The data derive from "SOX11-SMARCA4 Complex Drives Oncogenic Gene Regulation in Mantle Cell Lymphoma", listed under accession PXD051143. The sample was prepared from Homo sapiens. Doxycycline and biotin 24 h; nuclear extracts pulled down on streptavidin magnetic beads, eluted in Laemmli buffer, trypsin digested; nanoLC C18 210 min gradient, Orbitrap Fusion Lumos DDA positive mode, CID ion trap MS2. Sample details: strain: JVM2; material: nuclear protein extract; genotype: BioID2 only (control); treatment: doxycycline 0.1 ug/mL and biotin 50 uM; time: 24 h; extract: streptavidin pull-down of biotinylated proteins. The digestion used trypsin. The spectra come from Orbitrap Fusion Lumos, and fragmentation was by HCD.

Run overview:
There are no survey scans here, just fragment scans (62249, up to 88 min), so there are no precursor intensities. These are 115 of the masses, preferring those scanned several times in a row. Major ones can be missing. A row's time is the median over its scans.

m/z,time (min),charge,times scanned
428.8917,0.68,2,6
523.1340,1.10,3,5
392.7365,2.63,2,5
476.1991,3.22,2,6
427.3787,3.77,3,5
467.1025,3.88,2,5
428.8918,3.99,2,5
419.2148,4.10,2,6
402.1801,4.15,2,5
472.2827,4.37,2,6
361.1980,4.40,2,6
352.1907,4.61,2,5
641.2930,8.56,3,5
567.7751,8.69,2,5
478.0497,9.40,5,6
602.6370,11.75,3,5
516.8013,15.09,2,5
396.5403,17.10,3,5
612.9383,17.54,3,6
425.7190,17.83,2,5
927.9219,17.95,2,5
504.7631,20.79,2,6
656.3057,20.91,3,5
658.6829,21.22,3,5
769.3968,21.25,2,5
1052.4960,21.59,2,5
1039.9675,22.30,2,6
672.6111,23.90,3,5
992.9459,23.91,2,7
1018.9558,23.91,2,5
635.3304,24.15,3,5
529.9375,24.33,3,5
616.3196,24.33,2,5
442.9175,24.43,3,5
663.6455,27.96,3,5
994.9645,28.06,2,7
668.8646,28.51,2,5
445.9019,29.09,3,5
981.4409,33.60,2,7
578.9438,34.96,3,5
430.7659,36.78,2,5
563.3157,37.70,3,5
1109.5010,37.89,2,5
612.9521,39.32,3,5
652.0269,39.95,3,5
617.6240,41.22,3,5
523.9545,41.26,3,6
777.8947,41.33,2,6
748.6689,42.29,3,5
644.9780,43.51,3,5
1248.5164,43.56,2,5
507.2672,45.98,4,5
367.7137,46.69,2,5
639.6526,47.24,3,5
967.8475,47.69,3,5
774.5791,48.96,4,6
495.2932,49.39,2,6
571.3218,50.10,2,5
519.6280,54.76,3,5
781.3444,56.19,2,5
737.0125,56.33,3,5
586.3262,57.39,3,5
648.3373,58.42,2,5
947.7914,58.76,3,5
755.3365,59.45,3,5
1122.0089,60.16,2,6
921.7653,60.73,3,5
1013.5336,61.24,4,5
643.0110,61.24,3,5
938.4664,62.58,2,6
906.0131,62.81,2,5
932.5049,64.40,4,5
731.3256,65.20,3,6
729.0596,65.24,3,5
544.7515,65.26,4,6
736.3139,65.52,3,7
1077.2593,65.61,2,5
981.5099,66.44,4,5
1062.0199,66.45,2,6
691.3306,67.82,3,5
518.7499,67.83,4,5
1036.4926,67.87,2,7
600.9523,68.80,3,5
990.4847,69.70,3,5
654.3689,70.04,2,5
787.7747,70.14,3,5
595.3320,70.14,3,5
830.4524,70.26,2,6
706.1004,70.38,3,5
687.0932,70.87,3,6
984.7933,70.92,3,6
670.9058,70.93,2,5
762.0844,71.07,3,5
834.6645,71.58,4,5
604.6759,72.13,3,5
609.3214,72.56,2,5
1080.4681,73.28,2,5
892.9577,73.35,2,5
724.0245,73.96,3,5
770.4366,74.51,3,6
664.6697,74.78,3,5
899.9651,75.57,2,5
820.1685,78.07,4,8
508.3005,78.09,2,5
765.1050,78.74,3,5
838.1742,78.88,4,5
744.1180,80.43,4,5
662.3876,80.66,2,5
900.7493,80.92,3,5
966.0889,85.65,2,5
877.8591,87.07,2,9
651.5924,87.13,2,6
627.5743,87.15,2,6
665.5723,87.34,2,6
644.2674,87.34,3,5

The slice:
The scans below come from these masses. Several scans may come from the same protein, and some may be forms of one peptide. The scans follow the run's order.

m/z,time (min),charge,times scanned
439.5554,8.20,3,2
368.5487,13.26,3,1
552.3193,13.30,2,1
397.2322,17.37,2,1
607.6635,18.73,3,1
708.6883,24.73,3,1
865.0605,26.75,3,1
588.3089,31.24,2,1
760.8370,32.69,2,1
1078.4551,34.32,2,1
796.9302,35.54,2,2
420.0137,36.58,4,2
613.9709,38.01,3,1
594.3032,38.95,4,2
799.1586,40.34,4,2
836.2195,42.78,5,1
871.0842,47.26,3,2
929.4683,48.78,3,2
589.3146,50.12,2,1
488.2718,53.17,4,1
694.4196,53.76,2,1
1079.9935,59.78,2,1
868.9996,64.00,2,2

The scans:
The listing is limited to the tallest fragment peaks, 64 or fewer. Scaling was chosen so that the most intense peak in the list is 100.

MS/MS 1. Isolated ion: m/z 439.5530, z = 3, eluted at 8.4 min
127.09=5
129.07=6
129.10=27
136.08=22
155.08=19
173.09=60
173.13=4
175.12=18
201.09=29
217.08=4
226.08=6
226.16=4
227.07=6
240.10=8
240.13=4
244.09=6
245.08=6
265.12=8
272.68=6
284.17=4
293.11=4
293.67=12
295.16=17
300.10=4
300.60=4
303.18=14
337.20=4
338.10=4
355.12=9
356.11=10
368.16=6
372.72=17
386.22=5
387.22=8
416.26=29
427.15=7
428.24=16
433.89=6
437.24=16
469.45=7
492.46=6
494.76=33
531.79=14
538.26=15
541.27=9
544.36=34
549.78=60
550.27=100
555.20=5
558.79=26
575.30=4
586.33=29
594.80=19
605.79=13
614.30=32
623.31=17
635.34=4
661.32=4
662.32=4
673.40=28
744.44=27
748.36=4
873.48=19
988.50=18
Proposed sequence: AEQDEAEKLQR, probability 99%
Source protein: Ribosome biogenesis regulatory protein homolog (RRS1, Q15050)
Marked peaks:
a2: 173.09
y1: 175.12
b2: 201.09
internal DE-CO: 217.08
internal DE-H2O: 227.07
internal QD: 244.09
internal DE: 245.08
y4(2+): 272.68
y2: 303.18
y5(2+): 337.20
y6(2+): 372.72
y3: 416.26
b4-NH3: 427.15
y7-H2O(2+): 428.24
y7(2+): 437.24
y8(2+): 494.76
y4: 544.36
y9-H2O(2+): 549.78
y9-NH3(2+): 550.27
b5-H2O: 555.20
y9(2+): 558.79
y10-H2O(2+): 614.30
y10(2+): 623.31
y5: 673.40
y6: 744.44
y7: 873.48
y8: 988.50

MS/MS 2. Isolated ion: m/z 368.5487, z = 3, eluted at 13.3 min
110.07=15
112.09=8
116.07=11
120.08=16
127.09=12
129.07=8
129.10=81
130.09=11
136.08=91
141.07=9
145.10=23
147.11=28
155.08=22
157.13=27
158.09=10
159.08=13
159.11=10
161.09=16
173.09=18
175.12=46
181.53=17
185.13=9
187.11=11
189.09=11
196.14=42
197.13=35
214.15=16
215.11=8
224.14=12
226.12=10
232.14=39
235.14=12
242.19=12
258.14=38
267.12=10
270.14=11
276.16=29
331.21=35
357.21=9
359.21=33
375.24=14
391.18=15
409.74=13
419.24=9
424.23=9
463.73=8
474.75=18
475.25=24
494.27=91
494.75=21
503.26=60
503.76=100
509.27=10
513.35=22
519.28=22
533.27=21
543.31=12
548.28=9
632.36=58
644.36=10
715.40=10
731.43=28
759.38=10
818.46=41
Proposed sequence: LATSVLKDEK, probability 99%
Source protein: RNA polymerase-associated protein CTR9 homolog (CTR9, Q6PD62)
Marked peaks:
y1-H2O: 129.10
y1-NH3: 130.09
y1: 147.11
a2: 157.13
b2: 185.13
y2-H2O: 258.14
y2: 276.16
y6-H2O(2+): 357.21
y3: 391.18
y7(2+): 409.74
y4: 519.28
y5: 632.36
y6: 731.43
y7: 818.46

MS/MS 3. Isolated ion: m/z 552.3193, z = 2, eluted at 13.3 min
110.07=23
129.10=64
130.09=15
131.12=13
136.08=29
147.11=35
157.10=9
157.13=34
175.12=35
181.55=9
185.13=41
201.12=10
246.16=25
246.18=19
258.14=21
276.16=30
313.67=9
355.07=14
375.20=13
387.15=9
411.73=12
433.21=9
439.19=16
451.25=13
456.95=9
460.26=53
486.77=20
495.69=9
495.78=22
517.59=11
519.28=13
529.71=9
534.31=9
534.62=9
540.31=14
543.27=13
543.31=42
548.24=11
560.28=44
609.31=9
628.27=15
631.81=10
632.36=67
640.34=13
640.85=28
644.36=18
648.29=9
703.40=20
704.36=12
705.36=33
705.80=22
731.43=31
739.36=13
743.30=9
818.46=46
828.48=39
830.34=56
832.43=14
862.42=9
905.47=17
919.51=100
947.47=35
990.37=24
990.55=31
The same neutral mass as scan 2, at another charge and at about the same time. Recurring here: that scan's b2, y1, y2, y4, y5, y6 and y7.
Proposed sequence: LATSVLKDEK, probability 99%
Source protein: RNA polymerase-associated protein CTR9 homolog (CTR9, Q6PD62)
Marked peaks:
y1-H2O: 129.10
y1-NH3: 130.09
y1: 147.11
a2: 157.13
b2: 185.13
y2-H2O: 258.14
y2: 276.16
y8-H2O(2+): 451.25
y8(2+): 460.26
y9-H2O(2+): 486.77
y9(2+): 495.78
y4: 519.28
parent-H2O(2+): 543.31
y5: 632.36
y6: 731.43
y7: 818.46
b8: 828.48
y8: 919.51
y9: 990.55

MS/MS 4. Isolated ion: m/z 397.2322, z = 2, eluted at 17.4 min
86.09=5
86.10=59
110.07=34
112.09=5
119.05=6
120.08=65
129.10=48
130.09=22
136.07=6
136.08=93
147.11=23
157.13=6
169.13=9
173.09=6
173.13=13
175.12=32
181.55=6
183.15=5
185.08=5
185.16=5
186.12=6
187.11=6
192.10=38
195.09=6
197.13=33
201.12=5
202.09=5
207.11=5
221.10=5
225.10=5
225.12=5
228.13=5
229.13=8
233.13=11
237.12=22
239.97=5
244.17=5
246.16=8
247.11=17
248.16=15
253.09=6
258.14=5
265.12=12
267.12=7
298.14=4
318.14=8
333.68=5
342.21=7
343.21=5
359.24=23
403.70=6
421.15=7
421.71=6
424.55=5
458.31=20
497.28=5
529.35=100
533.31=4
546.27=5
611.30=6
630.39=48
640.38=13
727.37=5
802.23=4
Proposed sequence: YTAVLAR, probability 99%
Source protein: Transcriptional adapter 3 (TADA3, O75528)
Marked peaks:
L/I immonium: 86.10
R-NH3 immonium: 112.09
Y immonium: 136.08
internal TA: 173.09
y1: 175.12
y2-NH3: 229.13
a2: 237.12
y2: 246.16
b2-H2O: 247.11
b2: 265.12
b3-H2O: 318.14
y3-NH3: 342.21
y3: 359.24
y4: 458.31
y5: 529.35
y6: 630.39

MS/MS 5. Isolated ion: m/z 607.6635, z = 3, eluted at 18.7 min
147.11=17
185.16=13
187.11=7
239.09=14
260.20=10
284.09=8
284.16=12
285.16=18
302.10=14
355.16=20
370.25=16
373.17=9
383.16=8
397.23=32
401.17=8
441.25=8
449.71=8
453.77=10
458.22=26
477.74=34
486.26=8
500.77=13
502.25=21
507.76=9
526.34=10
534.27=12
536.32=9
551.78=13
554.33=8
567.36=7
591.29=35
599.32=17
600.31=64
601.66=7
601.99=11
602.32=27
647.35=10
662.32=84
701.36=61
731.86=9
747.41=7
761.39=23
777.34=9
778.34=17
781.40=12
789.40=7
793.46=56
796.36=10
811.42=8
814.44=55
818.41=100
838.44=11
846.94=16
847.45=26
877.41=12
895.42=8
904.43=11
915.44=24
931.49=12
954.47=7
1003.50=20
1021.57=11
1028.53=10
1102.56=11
Proposed sequence: K[Carboxymethyl]AEVEGKDLPEHAVLK, probability 35%; KAEVEGK[Carboxymethyl]DLPEHAVLK, probability 30%; anything else, probability 35%
The doubt is over which residue is modified.
Source protein: Heterogeneous nuclear ribonucleoprotein U (HNRNPU, Q00839), if the peptide is right
Marked peaks, taking the likeliest candidate:
y1: 147.11
y2: 260.20
y7(2+): 397.23
b8-NH3(2+): 449.71
y8(2+): 453.77
b8(2+): 458.22
b4: 486.26
internal PEHAV: 534.27
y5: 567.36
parent-H2O(3+): 601.66
parent-NH3(3+): 601.99
internal PEHAVL: 647.35
b13(2+): 731.86
b14(2+): 781.40
y7: 793.46
b8: 915.44
y9: 1021.57
b9: 1028.53

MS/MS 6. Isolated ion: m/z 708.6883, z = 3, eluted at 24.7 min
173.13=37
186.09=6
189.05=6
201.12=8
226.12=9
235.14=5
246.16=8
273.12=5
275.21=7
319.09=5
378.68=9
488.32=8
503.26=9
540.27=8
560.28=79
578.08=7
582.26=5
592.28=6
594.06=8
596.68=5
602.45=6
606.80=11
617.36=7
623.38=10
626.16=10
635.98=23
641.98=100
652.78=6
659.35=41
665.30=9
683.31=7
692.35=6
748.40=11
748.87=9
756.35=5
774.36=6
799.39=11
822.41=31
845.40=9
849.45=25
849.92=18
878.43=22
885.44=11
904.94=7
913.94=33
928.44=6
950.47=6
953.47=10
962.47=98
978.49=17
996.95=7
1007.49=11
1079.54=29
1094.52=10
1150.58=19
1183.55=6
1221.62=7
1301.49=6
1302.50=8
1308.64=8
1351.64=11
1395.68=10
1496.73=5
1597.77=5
Proposed sequence: TVPGATTTSSAATETMENVKK, probability 99%
Source protein: Transcription initiation factor TFIID subunit 4 (TAF4, O00268)
Marked peaks:
a2: 173.13
b2: 201.12
internal PGA: 226.12
y2: 275.21
y4: 488.32
y9(2+): 540.27
y5: 617.36
y19(3+): 641.98
y6: 748.40
y14(2+): 748.87
y15(2+): 799.39
y7: 849.45
y16(2+): 849.92
y17(2+): 885.44
y18-H2O(2+): 904.94
y18(2+): 913.94
y19-H2O(2+): 953.47
y19(2+): 962.47
y8: 978.49
y9: 1079.54
y10: 1150.58
y11: 1221.62
y12: 1308.64
y13: 1395.68
y14: 1496.73
y15: 1597.77

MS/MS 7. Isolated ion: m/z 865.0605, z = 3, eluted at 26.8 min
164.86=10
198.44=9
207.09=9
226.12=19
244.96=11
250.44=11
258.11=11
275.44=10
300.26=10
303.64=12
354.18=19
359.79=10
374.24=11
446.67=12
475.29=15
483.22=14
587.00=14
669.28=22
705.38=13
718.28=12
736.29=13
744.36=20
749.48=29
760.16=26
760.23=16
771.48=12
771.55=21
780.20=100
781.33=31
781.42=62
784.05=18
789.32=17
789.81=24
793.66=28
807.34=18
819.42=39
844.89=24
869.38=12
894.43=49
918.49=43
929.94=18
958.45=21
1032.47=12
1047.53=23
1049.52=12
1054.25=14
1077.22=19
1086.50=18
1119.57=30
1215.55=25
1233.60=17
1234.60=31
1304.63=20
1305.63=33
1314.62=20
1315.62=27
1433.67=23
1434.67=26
Proposed sequence: SC[Carbamidomethyl]TQSATAPQQEADAEVNTETLNK, probability 90%
Source protein: MYND-type zinc finger-containing chromatin reader ZMYND8 (ZMYND8, Q9ULU4)
Marked peaks:
internal ADA: 258.11
internal PQQ: 354.18
y3: 374.24
y4: 475.29
internal PQQE: 483.22
internal PQQEAD: 669.28
y6: 705.38
b7-H2O: 718.28
b7: 736.29
b8-H2O: 789.32
b8: 807.34
y7: 819.42
y8: 918.49
y9: 1047.53
y11: 1233.60
y12: 1304.63
y13: 1433.67
y13 iso1: 1434.67

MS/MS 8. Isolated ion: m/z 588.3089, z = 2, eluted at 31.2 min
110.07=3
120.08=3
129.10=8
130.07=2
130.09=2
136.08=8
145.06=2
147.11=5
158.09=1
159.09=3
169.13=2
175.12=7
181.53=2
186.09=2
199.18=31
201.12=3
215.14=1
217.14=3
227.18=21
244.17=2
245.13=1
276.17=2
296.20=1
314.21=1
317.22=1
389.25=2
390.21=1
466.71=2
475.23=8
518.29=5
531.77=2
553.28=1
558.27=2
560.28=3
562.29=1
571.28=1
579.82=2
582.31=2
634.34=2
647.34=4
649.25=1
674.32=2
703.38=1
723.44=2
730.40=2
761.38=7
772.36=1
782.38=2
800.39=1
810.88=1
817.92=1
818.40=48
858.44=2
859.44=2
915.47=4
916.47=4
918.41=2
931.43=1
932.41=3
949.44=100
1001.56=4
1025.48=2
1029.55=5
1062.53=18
Proposed sequence: ILMGNEELTR, probability 99%
Source protein: THO complex subunit 1 (THOC1, Q96FV9)
Marked peaks:
y1-NH3: 158.09
y1: 175.12
a2: 199.18
internal LT: 215.14
internal LM-CO: 217.14
b2: 227.18
internal LM: 245.13
y2: 276.17
y3: 389.25
y8-NH3(2+): 466.71
y8(2+): 475.23
y4: 518.29
y9(2+): 531.77
y5: 647.34
y6: 761.38
y7-H2O: 800.39
y7: 818.40
y8-H2O: 931.43
y8-NH3: 932.41
y8: 949.44
y9: 1062.53

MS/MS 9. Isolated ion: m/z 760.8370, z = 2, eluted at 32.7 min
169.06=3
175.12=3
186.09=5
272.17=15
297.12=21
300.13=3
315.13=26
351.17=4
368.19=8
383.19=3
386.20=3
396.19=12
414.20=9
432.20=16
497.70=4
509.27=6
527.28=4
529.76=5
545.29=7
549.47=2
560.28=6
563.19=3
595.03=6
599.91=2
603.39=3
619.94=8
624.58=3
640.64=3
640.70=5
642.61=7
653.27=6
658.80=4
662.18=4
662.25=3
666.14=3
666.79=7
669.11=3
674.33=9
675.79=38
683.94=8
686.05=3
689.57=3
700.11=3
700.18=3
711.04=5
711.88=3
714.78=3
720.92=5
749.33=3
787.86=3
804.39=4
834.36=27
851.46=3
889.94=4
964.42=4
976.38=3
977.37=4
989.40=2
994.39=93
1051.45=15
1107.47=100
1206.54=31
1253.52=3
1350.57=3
Proposed sequence: EGQVLC[Carbamidomethyl]C[Carbamidomethyl]ELC[Carbamidomethyl]PR, probability 99%
Source protein: MYND-type zinc finger-containing chromatin reader ZMYND8 (ZMYND8, Q9ULU4)
Marked peaks:
b2-H2O: 169.06
y1: 175.12
internal GQ: 186.09
y2: 272.17
b3-H2O: 297.12
b3: 315.13
a4: 386.20
b4-H2O: 396.19
b4: 414.20
y3: 432.20
y7(2+): 497.70
b5-H2O: 509.27
b5: 527.28
y4: 545.29
internal LC[Carbamidomethyl]C[Carbamidomethyl]E: 563.19
y10-H2O(2+): 658.80
y5: 674.33
y6: 834.36
b8: 976.38
y7-NH3: 977.37
y7: 994.39
y8: 1107.47
y9: 1206.54

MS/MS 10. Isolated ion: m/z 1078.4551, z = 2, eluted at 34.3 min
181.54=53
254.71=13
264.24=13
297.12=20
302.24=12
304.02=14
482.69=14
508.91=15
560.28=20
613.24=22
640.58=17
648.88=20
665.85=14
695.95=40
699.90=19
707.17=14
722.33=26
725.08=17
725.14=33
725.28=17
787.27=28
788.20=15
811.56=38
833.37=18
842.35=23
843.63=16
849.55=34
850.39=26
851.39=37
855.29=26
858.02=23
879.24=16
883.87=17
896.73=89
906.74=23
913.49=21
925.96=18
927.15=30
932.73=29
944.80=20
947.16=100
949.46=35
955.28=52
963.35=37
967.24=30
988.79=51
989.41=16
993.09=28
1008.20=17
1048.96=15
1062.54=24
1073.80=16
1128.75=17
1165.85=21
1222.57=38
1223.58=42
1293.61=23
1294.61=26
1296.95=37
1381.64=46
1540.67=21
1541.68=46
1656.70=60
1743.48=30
Proposed sequence: EGQWDC[Carbamidomethyl]SAC[Carbamidomethyl]LVQNEGSSTK, probability 90%
Source protein: E3 SUMO-protein ligase RanBP2 (RANBP2, P49792)
Marked peaks:
b3-H2O: 297.12
y7: 722.33
y8: 850.39
y9: 949.46
y10: 1062.54
y11: 1222.57
y11 iso1: 1223.58
y12: 1293.61
y12 iso1: 1294.61
y14: 1540.67

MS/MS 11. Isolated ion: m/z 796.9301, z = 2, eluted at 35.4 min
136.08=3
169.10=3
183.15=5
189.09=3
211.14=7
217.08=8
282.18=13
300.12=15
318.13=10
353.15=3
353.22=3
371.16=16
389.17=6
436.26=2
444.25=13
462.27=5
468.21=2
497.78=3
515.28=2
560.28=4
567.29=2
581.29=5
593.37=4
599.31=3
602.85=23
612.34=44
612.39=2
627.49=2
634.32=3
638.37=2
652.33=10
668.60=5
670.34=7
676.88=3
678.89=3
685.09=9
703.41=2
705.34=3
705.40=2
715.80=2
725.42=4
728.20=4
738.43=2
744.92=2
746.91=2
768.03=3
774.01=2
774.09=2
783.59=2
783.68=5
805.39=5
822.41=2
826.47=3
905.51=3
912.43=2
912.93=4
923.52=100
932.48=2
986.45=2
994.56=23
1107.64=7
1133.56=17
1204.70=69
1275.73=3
Proposed sequence: SETAPLAPTIPAPAEK, probability 99%
Source protein: Histone H1.3 (H1-3, P16402)
Marked peaks:
internal AP: 169.10
internal PL-CO: 183.15
a2: 189.09
internal PL: 211.14
b2: 217.08
internal APL: 282.18
b3-H2O: 300.12
b3: 318.13
internal APLA: 353.22
b4-H2O: 371.16
b4: 389.17
y4: 444.25
y9(2+): 462.27
b5-H2O: 468.21
y10(2+): 497.78
y5: 515.28
b6-H2O: 581.29
internal PLAPTI: 593.37
b6: 599.31
y12(2+): 602.85
y6: 612.34
y13(2+): 638.37
b7-H2O: 652.33
b7: 670.34
y7: 725.42
y8: 826.47
y9-H2O: 905.51
y9: 923.52
y10: 994.56
y11: 1107.64
y12: 1204.70
y13: 1275.73

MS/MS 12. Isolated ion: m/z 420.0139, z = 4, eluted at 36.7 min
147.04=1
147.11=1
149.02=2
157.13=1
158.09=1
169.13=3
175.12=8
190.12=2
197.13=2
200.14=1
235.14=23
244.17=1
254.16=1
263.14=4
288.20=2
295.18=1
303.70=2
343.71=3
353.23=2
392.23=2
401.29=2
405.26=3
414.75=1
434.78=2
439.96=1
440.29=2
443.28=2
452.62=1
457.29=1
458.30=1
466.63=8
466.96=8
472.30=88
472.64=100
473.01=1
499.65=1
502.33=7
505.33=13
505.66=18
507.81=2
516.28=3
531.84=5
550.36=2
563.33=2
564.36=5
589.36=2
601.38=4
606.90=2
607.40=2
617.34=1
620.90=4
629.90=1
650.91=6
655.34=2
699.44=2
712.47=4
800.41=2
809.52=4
Proposed sequence: YVPVRPRPPITLLR, probability 99%
Source protein: Histone deacetylase complex subunit SAP130 (SAP130, Q9H0E3)
Marked peaks:
y1-NH3: 158.09
internal VP-CO: 169.13
y1: 175.12
internal VP: 197.13
a2: 235.14
internal RP: 254.16
b2: 263.14
y2: 288.20
internal PVR: 353.23
y3: 401.29
y7(2+): 405.26
y11(3+): 439.96
y11(3+) iso1: 440.29
y12(3+): 472.30
y12(3+) iso1: 472.64
y4: 502.33
y13(3+): 505.33
y13(3+) iso1: 505.66
y9(2+): 531.84
y10-NH3(2+): 601.38
y11-NH3(2+): 650.91
y12-NH3(2+): 699.44
y6: 712.47
y7: 809.52

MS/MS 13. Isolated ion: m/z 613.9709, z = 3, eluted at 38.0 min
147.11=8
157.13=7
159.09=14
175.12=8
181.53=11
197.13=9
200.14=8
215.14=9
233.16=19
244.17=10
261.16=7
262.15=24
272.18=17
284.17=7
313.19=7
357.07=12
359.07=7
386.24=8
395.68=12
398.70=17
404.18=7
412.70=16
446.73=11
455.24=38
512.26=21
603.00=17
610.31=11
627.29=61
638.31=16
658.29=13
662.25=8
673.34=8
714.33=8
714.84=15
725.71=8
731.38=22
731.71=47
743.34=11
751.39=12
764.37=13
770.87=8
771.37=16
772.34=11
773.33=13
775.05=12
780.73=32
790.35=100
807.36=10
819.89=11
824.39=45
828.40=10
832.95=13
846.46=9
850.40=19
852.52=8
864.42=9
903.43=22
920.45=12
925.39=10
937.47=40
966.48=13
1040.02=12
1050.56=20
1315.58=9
Proposed sequence: WILHNC[Carbamidomethyl]IIYN[Deamidated]GGNHK, probability 98%
Source protein: MYND-type zinc finger-containing chromatin reader ZMYND8 (ZMYND8, Q9ULU4)
Marked peaks:
y1: 147.11
W immonium: 159.09
a2: 272.18
y2: 284.17
y7(2+): 395.68
b6-NH3(2+): 404.18
b6(2+): 412.70
y5: 512.26
y6: 627.29
y12(2+): 714.33
y13(2+): 770.87
y7-NH3: 773.33
y7: 790.35
b6-NH3: 807.36
b6: 824.39
y8: 903.43
b7-NH3: 920.45
b7: 937.47
b8: 1050.56

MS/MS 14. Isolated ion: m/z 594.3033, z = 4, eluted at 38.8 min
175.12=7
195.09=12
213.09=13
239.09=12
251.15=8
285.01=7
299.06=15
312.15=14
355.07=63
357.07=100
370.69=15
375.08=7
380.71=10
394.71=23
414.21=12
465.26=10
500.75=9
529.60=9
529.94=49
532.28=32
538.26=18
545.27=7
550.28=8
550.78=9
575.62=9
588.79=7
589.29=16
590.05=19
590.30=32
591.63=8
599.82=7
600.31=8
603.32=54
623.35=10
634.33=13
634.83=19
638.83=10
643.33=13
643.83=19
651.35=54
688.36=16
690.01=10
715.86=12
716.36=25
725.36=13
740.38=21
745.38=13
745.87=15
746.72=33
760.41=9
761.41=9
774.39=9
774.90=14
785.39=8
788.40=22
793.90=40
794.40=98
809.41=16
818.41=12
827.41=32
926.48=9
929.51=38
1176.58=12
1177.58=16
Proposed sequence: HGITELHPDVVSYVSHATQQR, probability 99%
Source protein: Transcription initiation factor TFIID subunit 4 (TAF4, O00268)
Marked peaks:
y1: 175.12
b2: 195.09
internal PD: 213.09
internal LH: 251.15
internal PDV: 312.15
y6(2+): 370.69
b7(2+): 394.71
y7(2+): 414.21
b9(2+): 500.75
y14(3+): 529.60
y4: 532.28
b5: 538.26
y9(2+): 545.27
b10(2+): 550.28
b10(2+) iso1: 550.78
y10(2+): 588.79
parent-NH3(4+): 590.05
parent-NH3(4+) iso1: 590.30
b11(2+): 599.82
b11(2+) iso1: 600.31
y5: 603.32
a6: 623.35
b12-H2O(2+): 634.33
b12-H2O(2+) iso1: 634.83
b12(2+): 643.33
b12(2+) iso1: 643.83
b6: 651.35
b13-H2O(2+): 715.86
y6: 740.38
y13(2+): 745.38
y13(2+) iso1: 745.87
a7: 760.41
b7: 788.40
y14(2+): 793.90
y7-H2O: 809.41
y7: 827.41
y8: 926.48
y10: 1176.58
y10 iso1: 1177.58

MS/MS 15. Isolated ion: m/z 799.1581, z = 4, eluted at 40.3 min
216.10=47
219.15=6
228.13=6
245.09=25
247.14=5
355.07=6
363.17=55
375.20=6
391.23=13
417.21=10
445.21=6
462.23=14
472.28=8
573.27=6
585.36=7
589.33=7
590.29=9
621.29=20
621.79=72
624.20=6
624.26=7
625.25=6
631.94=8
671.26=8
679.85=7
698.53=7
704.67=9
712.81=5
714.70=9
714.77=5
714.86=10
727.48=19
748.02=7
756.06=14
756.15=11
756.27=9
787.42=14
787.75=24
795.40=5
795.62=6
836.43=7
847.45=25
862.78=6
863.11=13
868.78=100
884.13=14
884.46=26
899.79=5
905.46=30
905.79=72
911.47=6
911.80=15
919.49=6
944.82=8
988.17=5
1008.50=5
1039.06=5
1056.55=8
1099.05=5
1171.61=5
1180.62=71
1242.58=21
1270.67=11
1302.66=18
Proposed sequence: TNFVQPM[Oxidation]PGEGLRPSLPTQAHTTQPTPFK, probability 90%
Source protein: E3 SUMO-protein ligase RanBP2 (RANBP2, P49792)
Marked peaks:
b2: 216.10
b3: 363.17
internal FVQ: 375.20
y3: 391.23
b4-NH3: 445.21
b4: 462.23
b5-NH3: 573.27
y5: 589.33
b5: 590.29
y22(3+): 787.42
y22(3+) iso1: 787.75
y23(3+): 836.43
y24(3+): 868.78
y25(3+): 911.47
y25(3+) iso1: 911.80
y8: 919.49
y19(2+): 1039.06
y9: 1056.55
y22-H2O(2+): 1171.61
y22(2+): 1180.62
y24-CH4SO(2+): 1270.67
y24(2+): 1302.66

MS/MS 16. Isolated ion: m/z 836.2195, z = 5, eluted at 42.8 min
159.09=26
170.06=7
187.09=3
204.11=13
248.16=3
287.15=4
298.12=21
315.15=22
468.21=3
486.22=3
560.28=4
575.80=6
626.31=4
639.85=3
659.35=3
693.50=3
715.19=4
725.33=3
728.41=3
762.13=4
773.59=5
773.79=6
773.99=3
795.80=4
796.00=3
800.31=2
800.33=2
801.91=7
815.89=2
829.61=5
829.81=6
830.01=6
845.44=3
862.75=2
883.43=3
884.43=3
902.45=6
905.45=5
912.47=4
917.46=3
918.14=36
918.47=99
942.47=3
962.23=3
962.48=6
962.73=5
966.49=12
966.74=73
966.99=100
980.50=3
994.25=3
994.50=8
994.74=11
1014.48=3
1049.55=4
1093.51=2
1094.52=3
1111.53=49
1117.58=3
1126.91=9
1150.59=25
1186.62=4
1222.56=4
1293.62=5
Proposed sequence: WQPTASEPVKDADPHFHHFLLSQTEKPAVC[Carbamidomethyl]YQAITK, probability 60%; anything else, probability 40%
Source protein: Cytokine-like nuclear factor N-PAC (GLYR1, Q49A26), if the peptide is right
Marked peaks:
W immonium: 159.09
y2: 248.16
a2: 287.15
b2-NH3: 298.12
b2: 315.15
internal PTASE: 486.22
y10(2+): 575.80
internal PVKDAD: 626.31
y11(2+): 639.85
y7: 883.43
y23(3+): 918.14
y23(3+) iso1: 918.47
y19(2+): 1117.58
y10: 1150.59
b11-NH3: 1222.56

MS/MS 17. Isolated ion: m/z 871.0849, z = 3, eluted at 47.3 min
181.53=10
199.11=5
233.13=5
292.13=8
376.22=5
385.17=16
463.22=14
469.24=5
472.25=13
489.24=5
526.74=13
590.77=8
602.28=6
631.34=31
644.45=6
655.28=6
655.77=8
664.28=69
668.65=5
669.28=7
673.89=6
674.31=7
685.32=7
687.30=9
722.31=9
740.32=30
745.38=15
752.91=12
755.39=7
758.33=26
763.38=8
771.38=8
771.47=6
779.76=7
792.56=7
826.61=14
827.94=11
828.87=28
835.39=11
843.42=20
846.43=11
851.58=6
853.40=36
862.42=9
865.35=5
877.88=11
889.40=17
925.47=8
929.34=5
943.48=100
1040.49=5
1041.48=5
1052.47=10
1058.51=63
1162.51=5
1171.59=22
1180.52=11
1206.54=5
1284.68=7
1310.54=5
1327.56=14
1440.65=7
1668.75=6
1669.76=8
Proposed sequence: TPYTPNSQYQM[Oxidation]LLDPTNPSAGTAK, probability 98%
Source protein: MYND-type zinc finger-containing chromatin reader ZMYND8 (ZMYND8, Q9ULU4)
Marked peaks:
b2: 199.11
internal QY: 292.13
y4: 376.22
b4: 463.22
y10(2+): 472.25
internal M[Oxidation]LLD: 489.24
y7: 631.34
b6: 674.31
y8: 745.38
y15-H2O(2+): 771.38
y9: 846.43
y16-NH3(2+): 853.40
b8: 889.40
y10-H2O: 925.47
y10: 943.48
y11-H2O: 1040.49
y11-NH3: 1041.48
b9: 1052.47
y11: 1058.51
b10-H2O: 1162.51
y12: 1171.59
b10: 1180.52
y13: 1284.68
b11-NH3: 1310.54
b11: 1327.56
b12: 1440.65
b14: 1668.75
b14 iso1: 1669.76

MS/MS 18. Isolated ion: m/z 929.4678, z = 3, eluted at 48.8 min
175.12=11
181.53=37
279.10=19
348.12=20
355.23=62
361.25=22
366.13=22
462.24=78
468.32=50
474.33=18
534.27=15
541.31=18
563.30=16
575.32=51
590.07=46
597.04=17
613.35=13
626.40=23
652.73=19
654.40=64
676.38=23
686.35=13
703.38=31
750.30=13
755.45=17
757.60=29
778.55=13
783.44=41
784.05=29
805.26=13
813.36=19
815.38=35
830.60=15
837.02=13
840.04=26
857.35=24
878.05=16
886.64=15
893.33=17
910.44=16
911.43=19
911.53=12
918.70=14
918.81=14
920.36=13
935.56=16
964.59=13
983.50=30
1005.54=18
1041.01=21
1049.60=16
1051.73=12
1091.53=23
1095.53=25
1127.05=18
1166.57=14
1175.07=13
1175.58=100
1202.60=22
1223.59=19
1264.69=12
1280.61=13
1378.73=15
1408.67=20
Proposed sequence: HTGPGLLSM[Oxidation]ANQGQNTNNSQFVITLK, probability 90%
Source protein: E3 SUMO-protein ligase RanBP2 (RANBP2, P49792)
Marked peaks:
y3: 361.25
y4: 474.33
b6: 563.30
b7: 676.38
b9: 910.44
y8: 935.56
y9: 1049.60
b11: 1095.53
b12: 1223.59
y11: 1264.69
b13: 1280.61
y12: 1378.73
b14: 1408.67

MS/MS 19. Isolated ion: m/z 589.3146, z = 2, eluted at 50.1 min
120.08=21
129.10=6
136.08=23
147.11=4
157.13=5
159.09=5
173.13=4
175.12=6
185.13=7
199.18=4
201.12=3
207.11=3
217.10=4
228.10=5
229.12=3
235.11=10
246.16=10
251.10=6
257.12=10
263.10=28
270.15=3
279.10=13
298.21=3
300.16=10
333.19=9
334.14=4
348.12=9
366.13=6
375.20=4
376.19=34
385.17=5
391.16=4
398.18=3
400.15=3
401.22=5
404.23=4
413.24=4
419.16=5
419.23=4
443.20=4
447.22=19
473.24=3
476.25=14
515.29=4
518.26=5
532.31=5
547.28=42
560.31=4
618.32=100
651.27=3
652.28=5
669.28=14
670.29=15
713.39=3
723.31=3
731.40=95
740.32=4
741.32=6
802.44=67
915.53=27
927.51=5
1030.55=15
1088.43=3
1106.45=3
Proposed sequence: FDLALAATEAR, probability 99%
Source protein: RNA polymerase-associated protein CTR9 homolog (CTR9, Q6PD62)
Marked peaks:
F immonium: 120.08
internal LA-CO: 157.13
y1: 175.12
internal LA: 185.13
internal DL-CO: 201.12
internal DL: 229.12
a2: 235.11
y2: 246.16
b2: 263.10
internal LAL: 298.21
internal DLA: 300.16
y3: 375.20
b3: 376.19
internal DLAL: 413.24
a4: 419.23
b4: 447.22
y4: 476.25
a5: 532.31
y5: 547.28
b5: 560.31
y6: 618.32
y7-H2O: 713.39
y7: 731.40
y8: 802.44
y9: 915.53
y10: 1030.55

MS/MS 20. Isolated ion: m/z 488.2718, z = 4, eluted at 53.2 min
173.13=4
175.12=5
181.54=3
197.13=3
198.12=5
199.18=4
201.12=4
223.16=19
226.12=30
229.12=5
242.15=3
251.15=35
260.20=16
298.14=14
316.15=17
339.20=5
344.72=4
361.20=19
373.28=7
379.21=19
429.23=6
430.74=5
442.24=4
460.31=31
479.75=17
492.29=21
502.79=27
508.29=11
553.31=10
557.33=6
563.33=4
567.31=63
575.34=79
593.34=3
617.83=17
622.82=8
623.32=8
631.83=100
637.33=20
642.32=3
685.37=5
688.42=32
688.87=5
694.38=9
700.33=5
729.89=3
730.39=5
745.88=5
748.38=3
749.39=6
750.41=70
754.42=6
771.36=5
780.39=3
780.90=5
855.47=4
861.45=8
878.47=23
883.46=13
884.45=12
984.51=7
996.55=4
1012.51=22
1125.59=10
Proposed sequence: HLQLAIRGDEELDSLIK, probability 99%
Source protein: Histone H2A.Z (H2AZ1, P0C0S5) (or a close relative)
Marked peaks:
internal SL-CO: 173.13
internal SL: 201.12
a2: 223.16
internal LD: 229.12
internal LQ: 242.15
b2: 251.15
y2: 260.20
internal LDS-H2O: 298.14
internal LDS: 316.15
y6(2+): 344.72
b3-H2O: 361.20
y3: 373.28
b3: 379.21
internal LDSL: 429.23
internal IRGD: 442.24
y4: 460.31
b4: 492.29
b9(2+): 502.79
y5-H2O: 557.33
b5: 563.33
b10(2+): 567.31
y5: 575.34
b11-H2O(2+): 622.82
b11-H2O(2+) iso1: 623.32
b11(2+): 631.83
y12-H2O(2+): 685.37
y6: 688.42
y12(2+): 694.38
y13(2+): 729.89
y13(2+) iso1: 730.39
b13(2+): 745.88
b14-H2O(2+): 780.39
b14-H2O(2+) iso1: 780.90

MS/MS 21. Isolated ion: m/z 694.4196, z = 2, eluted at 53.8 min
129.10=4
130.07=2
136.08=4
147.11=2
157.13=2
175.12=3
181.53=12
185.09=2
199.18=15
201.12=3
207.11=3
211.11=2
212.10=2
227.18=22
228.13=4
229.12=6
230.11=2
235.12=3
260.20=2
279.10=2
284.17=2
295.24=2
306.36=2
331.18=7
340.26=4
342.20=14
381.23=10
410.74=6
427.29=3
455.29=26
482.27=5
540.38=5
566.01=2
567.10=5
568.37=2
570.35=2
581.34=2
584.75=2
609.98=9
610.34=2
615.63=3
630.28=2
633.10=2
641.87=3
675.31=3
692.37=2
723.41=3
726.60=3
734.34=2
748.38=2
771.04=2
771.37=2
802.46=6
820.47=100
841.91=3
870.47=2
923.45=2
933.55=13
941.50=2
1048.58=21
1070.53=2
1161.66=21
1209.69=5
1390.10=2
Proposed sequence: LLLDIPLQTPHK, probability 99%
Source protein: E3 SUMO-protein ligase RanBP2 (RANBP2, P49792) (or a close relative)
Marked peaks:
y1-H2O: 129.10
y1: 147.11
a2: 199.18
internal LD-CO: 201.12
internal QT-H2O: 212.10
b2: 227.18
internal LD: 229.12
internal QT: 230.11
internal PH: 235.12
y2: 284.17
b3: 340.26
internal LLD: 342.20
y3: 381.23
y7(2+): 410.74
a4: 427.29
b4: 455.29
y4: 482.27
a5: 540.38
b5: 568.37
y10(2+): 581.34
y5: 610.34
y6: 723.41
y7-H2O: 802.46
y7: 820.47
y8: 933.55
y9: 1048.58
y10: 1161.66

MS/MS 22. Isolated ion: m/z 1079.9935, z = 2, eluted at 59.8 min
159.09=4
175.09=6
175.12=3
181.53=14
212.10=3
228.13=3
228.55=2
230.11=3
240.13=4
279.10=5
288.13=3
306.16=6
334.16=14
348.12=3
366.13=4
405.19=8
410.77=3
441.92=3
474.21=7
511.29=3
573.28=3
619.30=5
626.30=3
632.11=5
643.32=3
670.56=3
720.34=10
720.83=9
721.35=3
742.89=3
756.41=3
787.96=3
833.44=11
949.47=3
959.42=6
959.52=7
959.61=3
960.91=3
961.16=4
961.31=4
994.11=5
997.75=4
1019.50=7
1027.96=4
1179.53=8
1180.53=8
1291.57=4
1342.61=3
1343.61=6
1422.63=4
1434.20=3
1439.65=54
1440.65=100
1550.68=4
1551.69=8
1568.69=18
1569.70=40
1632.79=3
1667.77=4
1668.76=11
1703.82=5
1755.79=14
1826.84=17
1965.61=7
Proposed sequence: FWASVEPYC[Carbamidomethyl]ADITSEEVR, probability 99%
Source protein: Transcriptional adapter 3 (TADA3, O75528)
Marked peaks:
W immonium: 159.09
y1: 175.12
a2: 306.16
b2: 334.16
b3: 405.19
b4-H2O: 474.21
b5-H2O: 573.28
y5: 619.30
b6: 720.34
y7: 833.44
y9: 1019.50
y10: 1179.53
y10 iso1: 1180.53
y12-NH3: 1422.63
y13-H2O: 1550.68
y13: 1568.69
y14: 1667.77

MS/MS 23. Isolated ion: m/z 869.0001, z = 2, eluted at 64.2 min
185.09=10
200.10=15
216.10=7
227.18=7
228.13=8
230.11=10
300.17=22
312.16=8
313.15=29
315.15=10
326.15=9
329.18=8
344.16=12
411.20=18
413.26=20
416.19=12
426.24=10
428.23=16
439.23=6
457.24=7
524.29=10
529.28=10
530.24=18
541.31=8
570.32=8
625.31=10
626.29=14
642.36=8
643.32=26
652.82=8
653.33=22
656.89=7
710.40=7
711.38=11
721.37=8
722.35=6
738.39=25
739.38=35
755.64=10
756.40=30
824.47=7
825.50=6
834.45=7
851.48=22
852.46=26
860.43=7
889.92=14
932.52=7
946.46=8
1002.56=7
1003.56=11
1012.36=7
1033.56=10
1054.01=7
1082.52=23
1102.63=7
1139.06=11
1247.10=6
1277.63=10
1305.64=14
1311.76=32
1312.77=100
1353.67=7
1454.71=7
Proposed sequence: [Acetyl]-AAQIPIVATTSTPGIVR, probability 90%
Source protein: INO80 complex subunit C (INO80C, Q6PI98)
Marked peaks:
b2: 185.09
b3: 313.15
b4: 426.24
y10: 1002.56
y13: 1311.76

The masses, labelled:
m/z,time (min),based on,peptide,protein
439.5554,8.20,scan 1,AEQDEAEKLQR,RRS1
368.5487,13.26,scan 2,LATSVLKDEK,CTR9
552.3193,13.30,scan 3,LATSVLKDEK,CTR9
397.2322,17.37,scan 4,YTAVLAR,TADA3
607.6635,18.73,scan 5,K[Carboxymethyl]AEVEGKDLPEHAVLK (only a guess),"HNRNPU, if the peptide is right"
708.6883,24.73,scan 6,TVPGATTTSSAATETMENVKK,TAF4
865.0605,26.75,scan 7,SC[Carbamidomethyl]TQSATAPQQEADAEVNTETLNK,ZMYND8
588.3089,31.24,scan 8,ILMGNEELTR,THOC1
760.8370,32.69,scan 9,EGQVLC[Carbamidomethyl]C[Carbamidomethyl]ELC[Carbamidomethyl]PR,ZMYND8
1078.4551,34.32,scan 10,EGQWDC[Carbamidomethyl]SAC[Carbamidomethyl]LVQNEGSSTK,RANBP2
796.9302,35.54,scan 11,SETAPLAPTIPAPAEK,H1-3
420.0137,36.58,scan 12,YVPVRPRPPITLLR,SAP130
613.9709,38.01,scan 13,WILHNC[Carbamidomethyl]IIYN[Deamidated]GGNHK,ZMYND8
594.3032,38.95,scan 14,HGITELHPDVVSYVSHATQQR,TAF4
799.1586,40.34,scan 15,TNFVQPM[Oxidation]PGEGLRPSLPTQAHTTQPTPFK,RANBP2
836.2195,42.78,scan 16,WQPTASEPVKDADPHFHHFLLSQTEKPAVC[Carbamidomethyl]YQAITK (uncertain),"GLYR1, if the peptide is right"
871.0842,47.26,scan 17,TPYTPNSQYQM[Oxidation]LLDPTNPSAGTAK,ZMYND8
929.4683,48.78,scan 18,HTGPGLLSM[Oxidation]ANQGQNTNNSQFVITLK,RANBP2
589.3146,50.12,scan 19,FDLALAATEAR,CTR9
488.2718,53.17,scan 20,HLQLAIRGDEELDSLIK,H2AZ1 (or a close relative)
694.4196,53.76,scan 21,LLLDIPLQTPHK,RANBP2 (or a close relative)
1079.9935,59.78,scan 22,FWASVEPYC[Carbamidomethyl]ADITSEEVR,TADA3
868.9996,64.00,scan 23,[Acetyl]-AAQIPIVATTSTPGIVR,INO80C

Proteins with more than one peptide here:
- Scans 2, 3 and 19: 2 peptides of RNA polymerase-associated protein CTR9 homolog (CTR9, Q6PD62). These scans cover residues 764-773 and 805-815 of its 1173 residues.
- Scans 4 and 22: 2 peptides of Transcriptional adapter 3 (TADA3, O75528). These scans cover residues 26-32 and 154-171 of its 432 residues.
- Scans 6 and 14: 2 peptides of Transcription initiation factor TFIID subunit 4 (TAF4, O00268). These scans cover residues 575-595 and 889-909 of its 1085 residues.
- Scans 7, 9, 13 and 17: 4 peptides of MYND-type zinc finger-containing chromatin reader ZMYND8 (ZMYND8, Q9ULU4). These scans cover residues 97-108, 219-233, 367-390 and 1061-1084 of its 1186 residues.
- Scans 10, 15, 18 and 21: 4 peptides of E3 SUMO-protein ligase RanBP2 (RANBP2, P49792). These scans cover residues 1004-1032, 1480-1498, 2145-2156 and 3152-3177 of its 3224 residues. 1 of the peptides could also come from a close relative.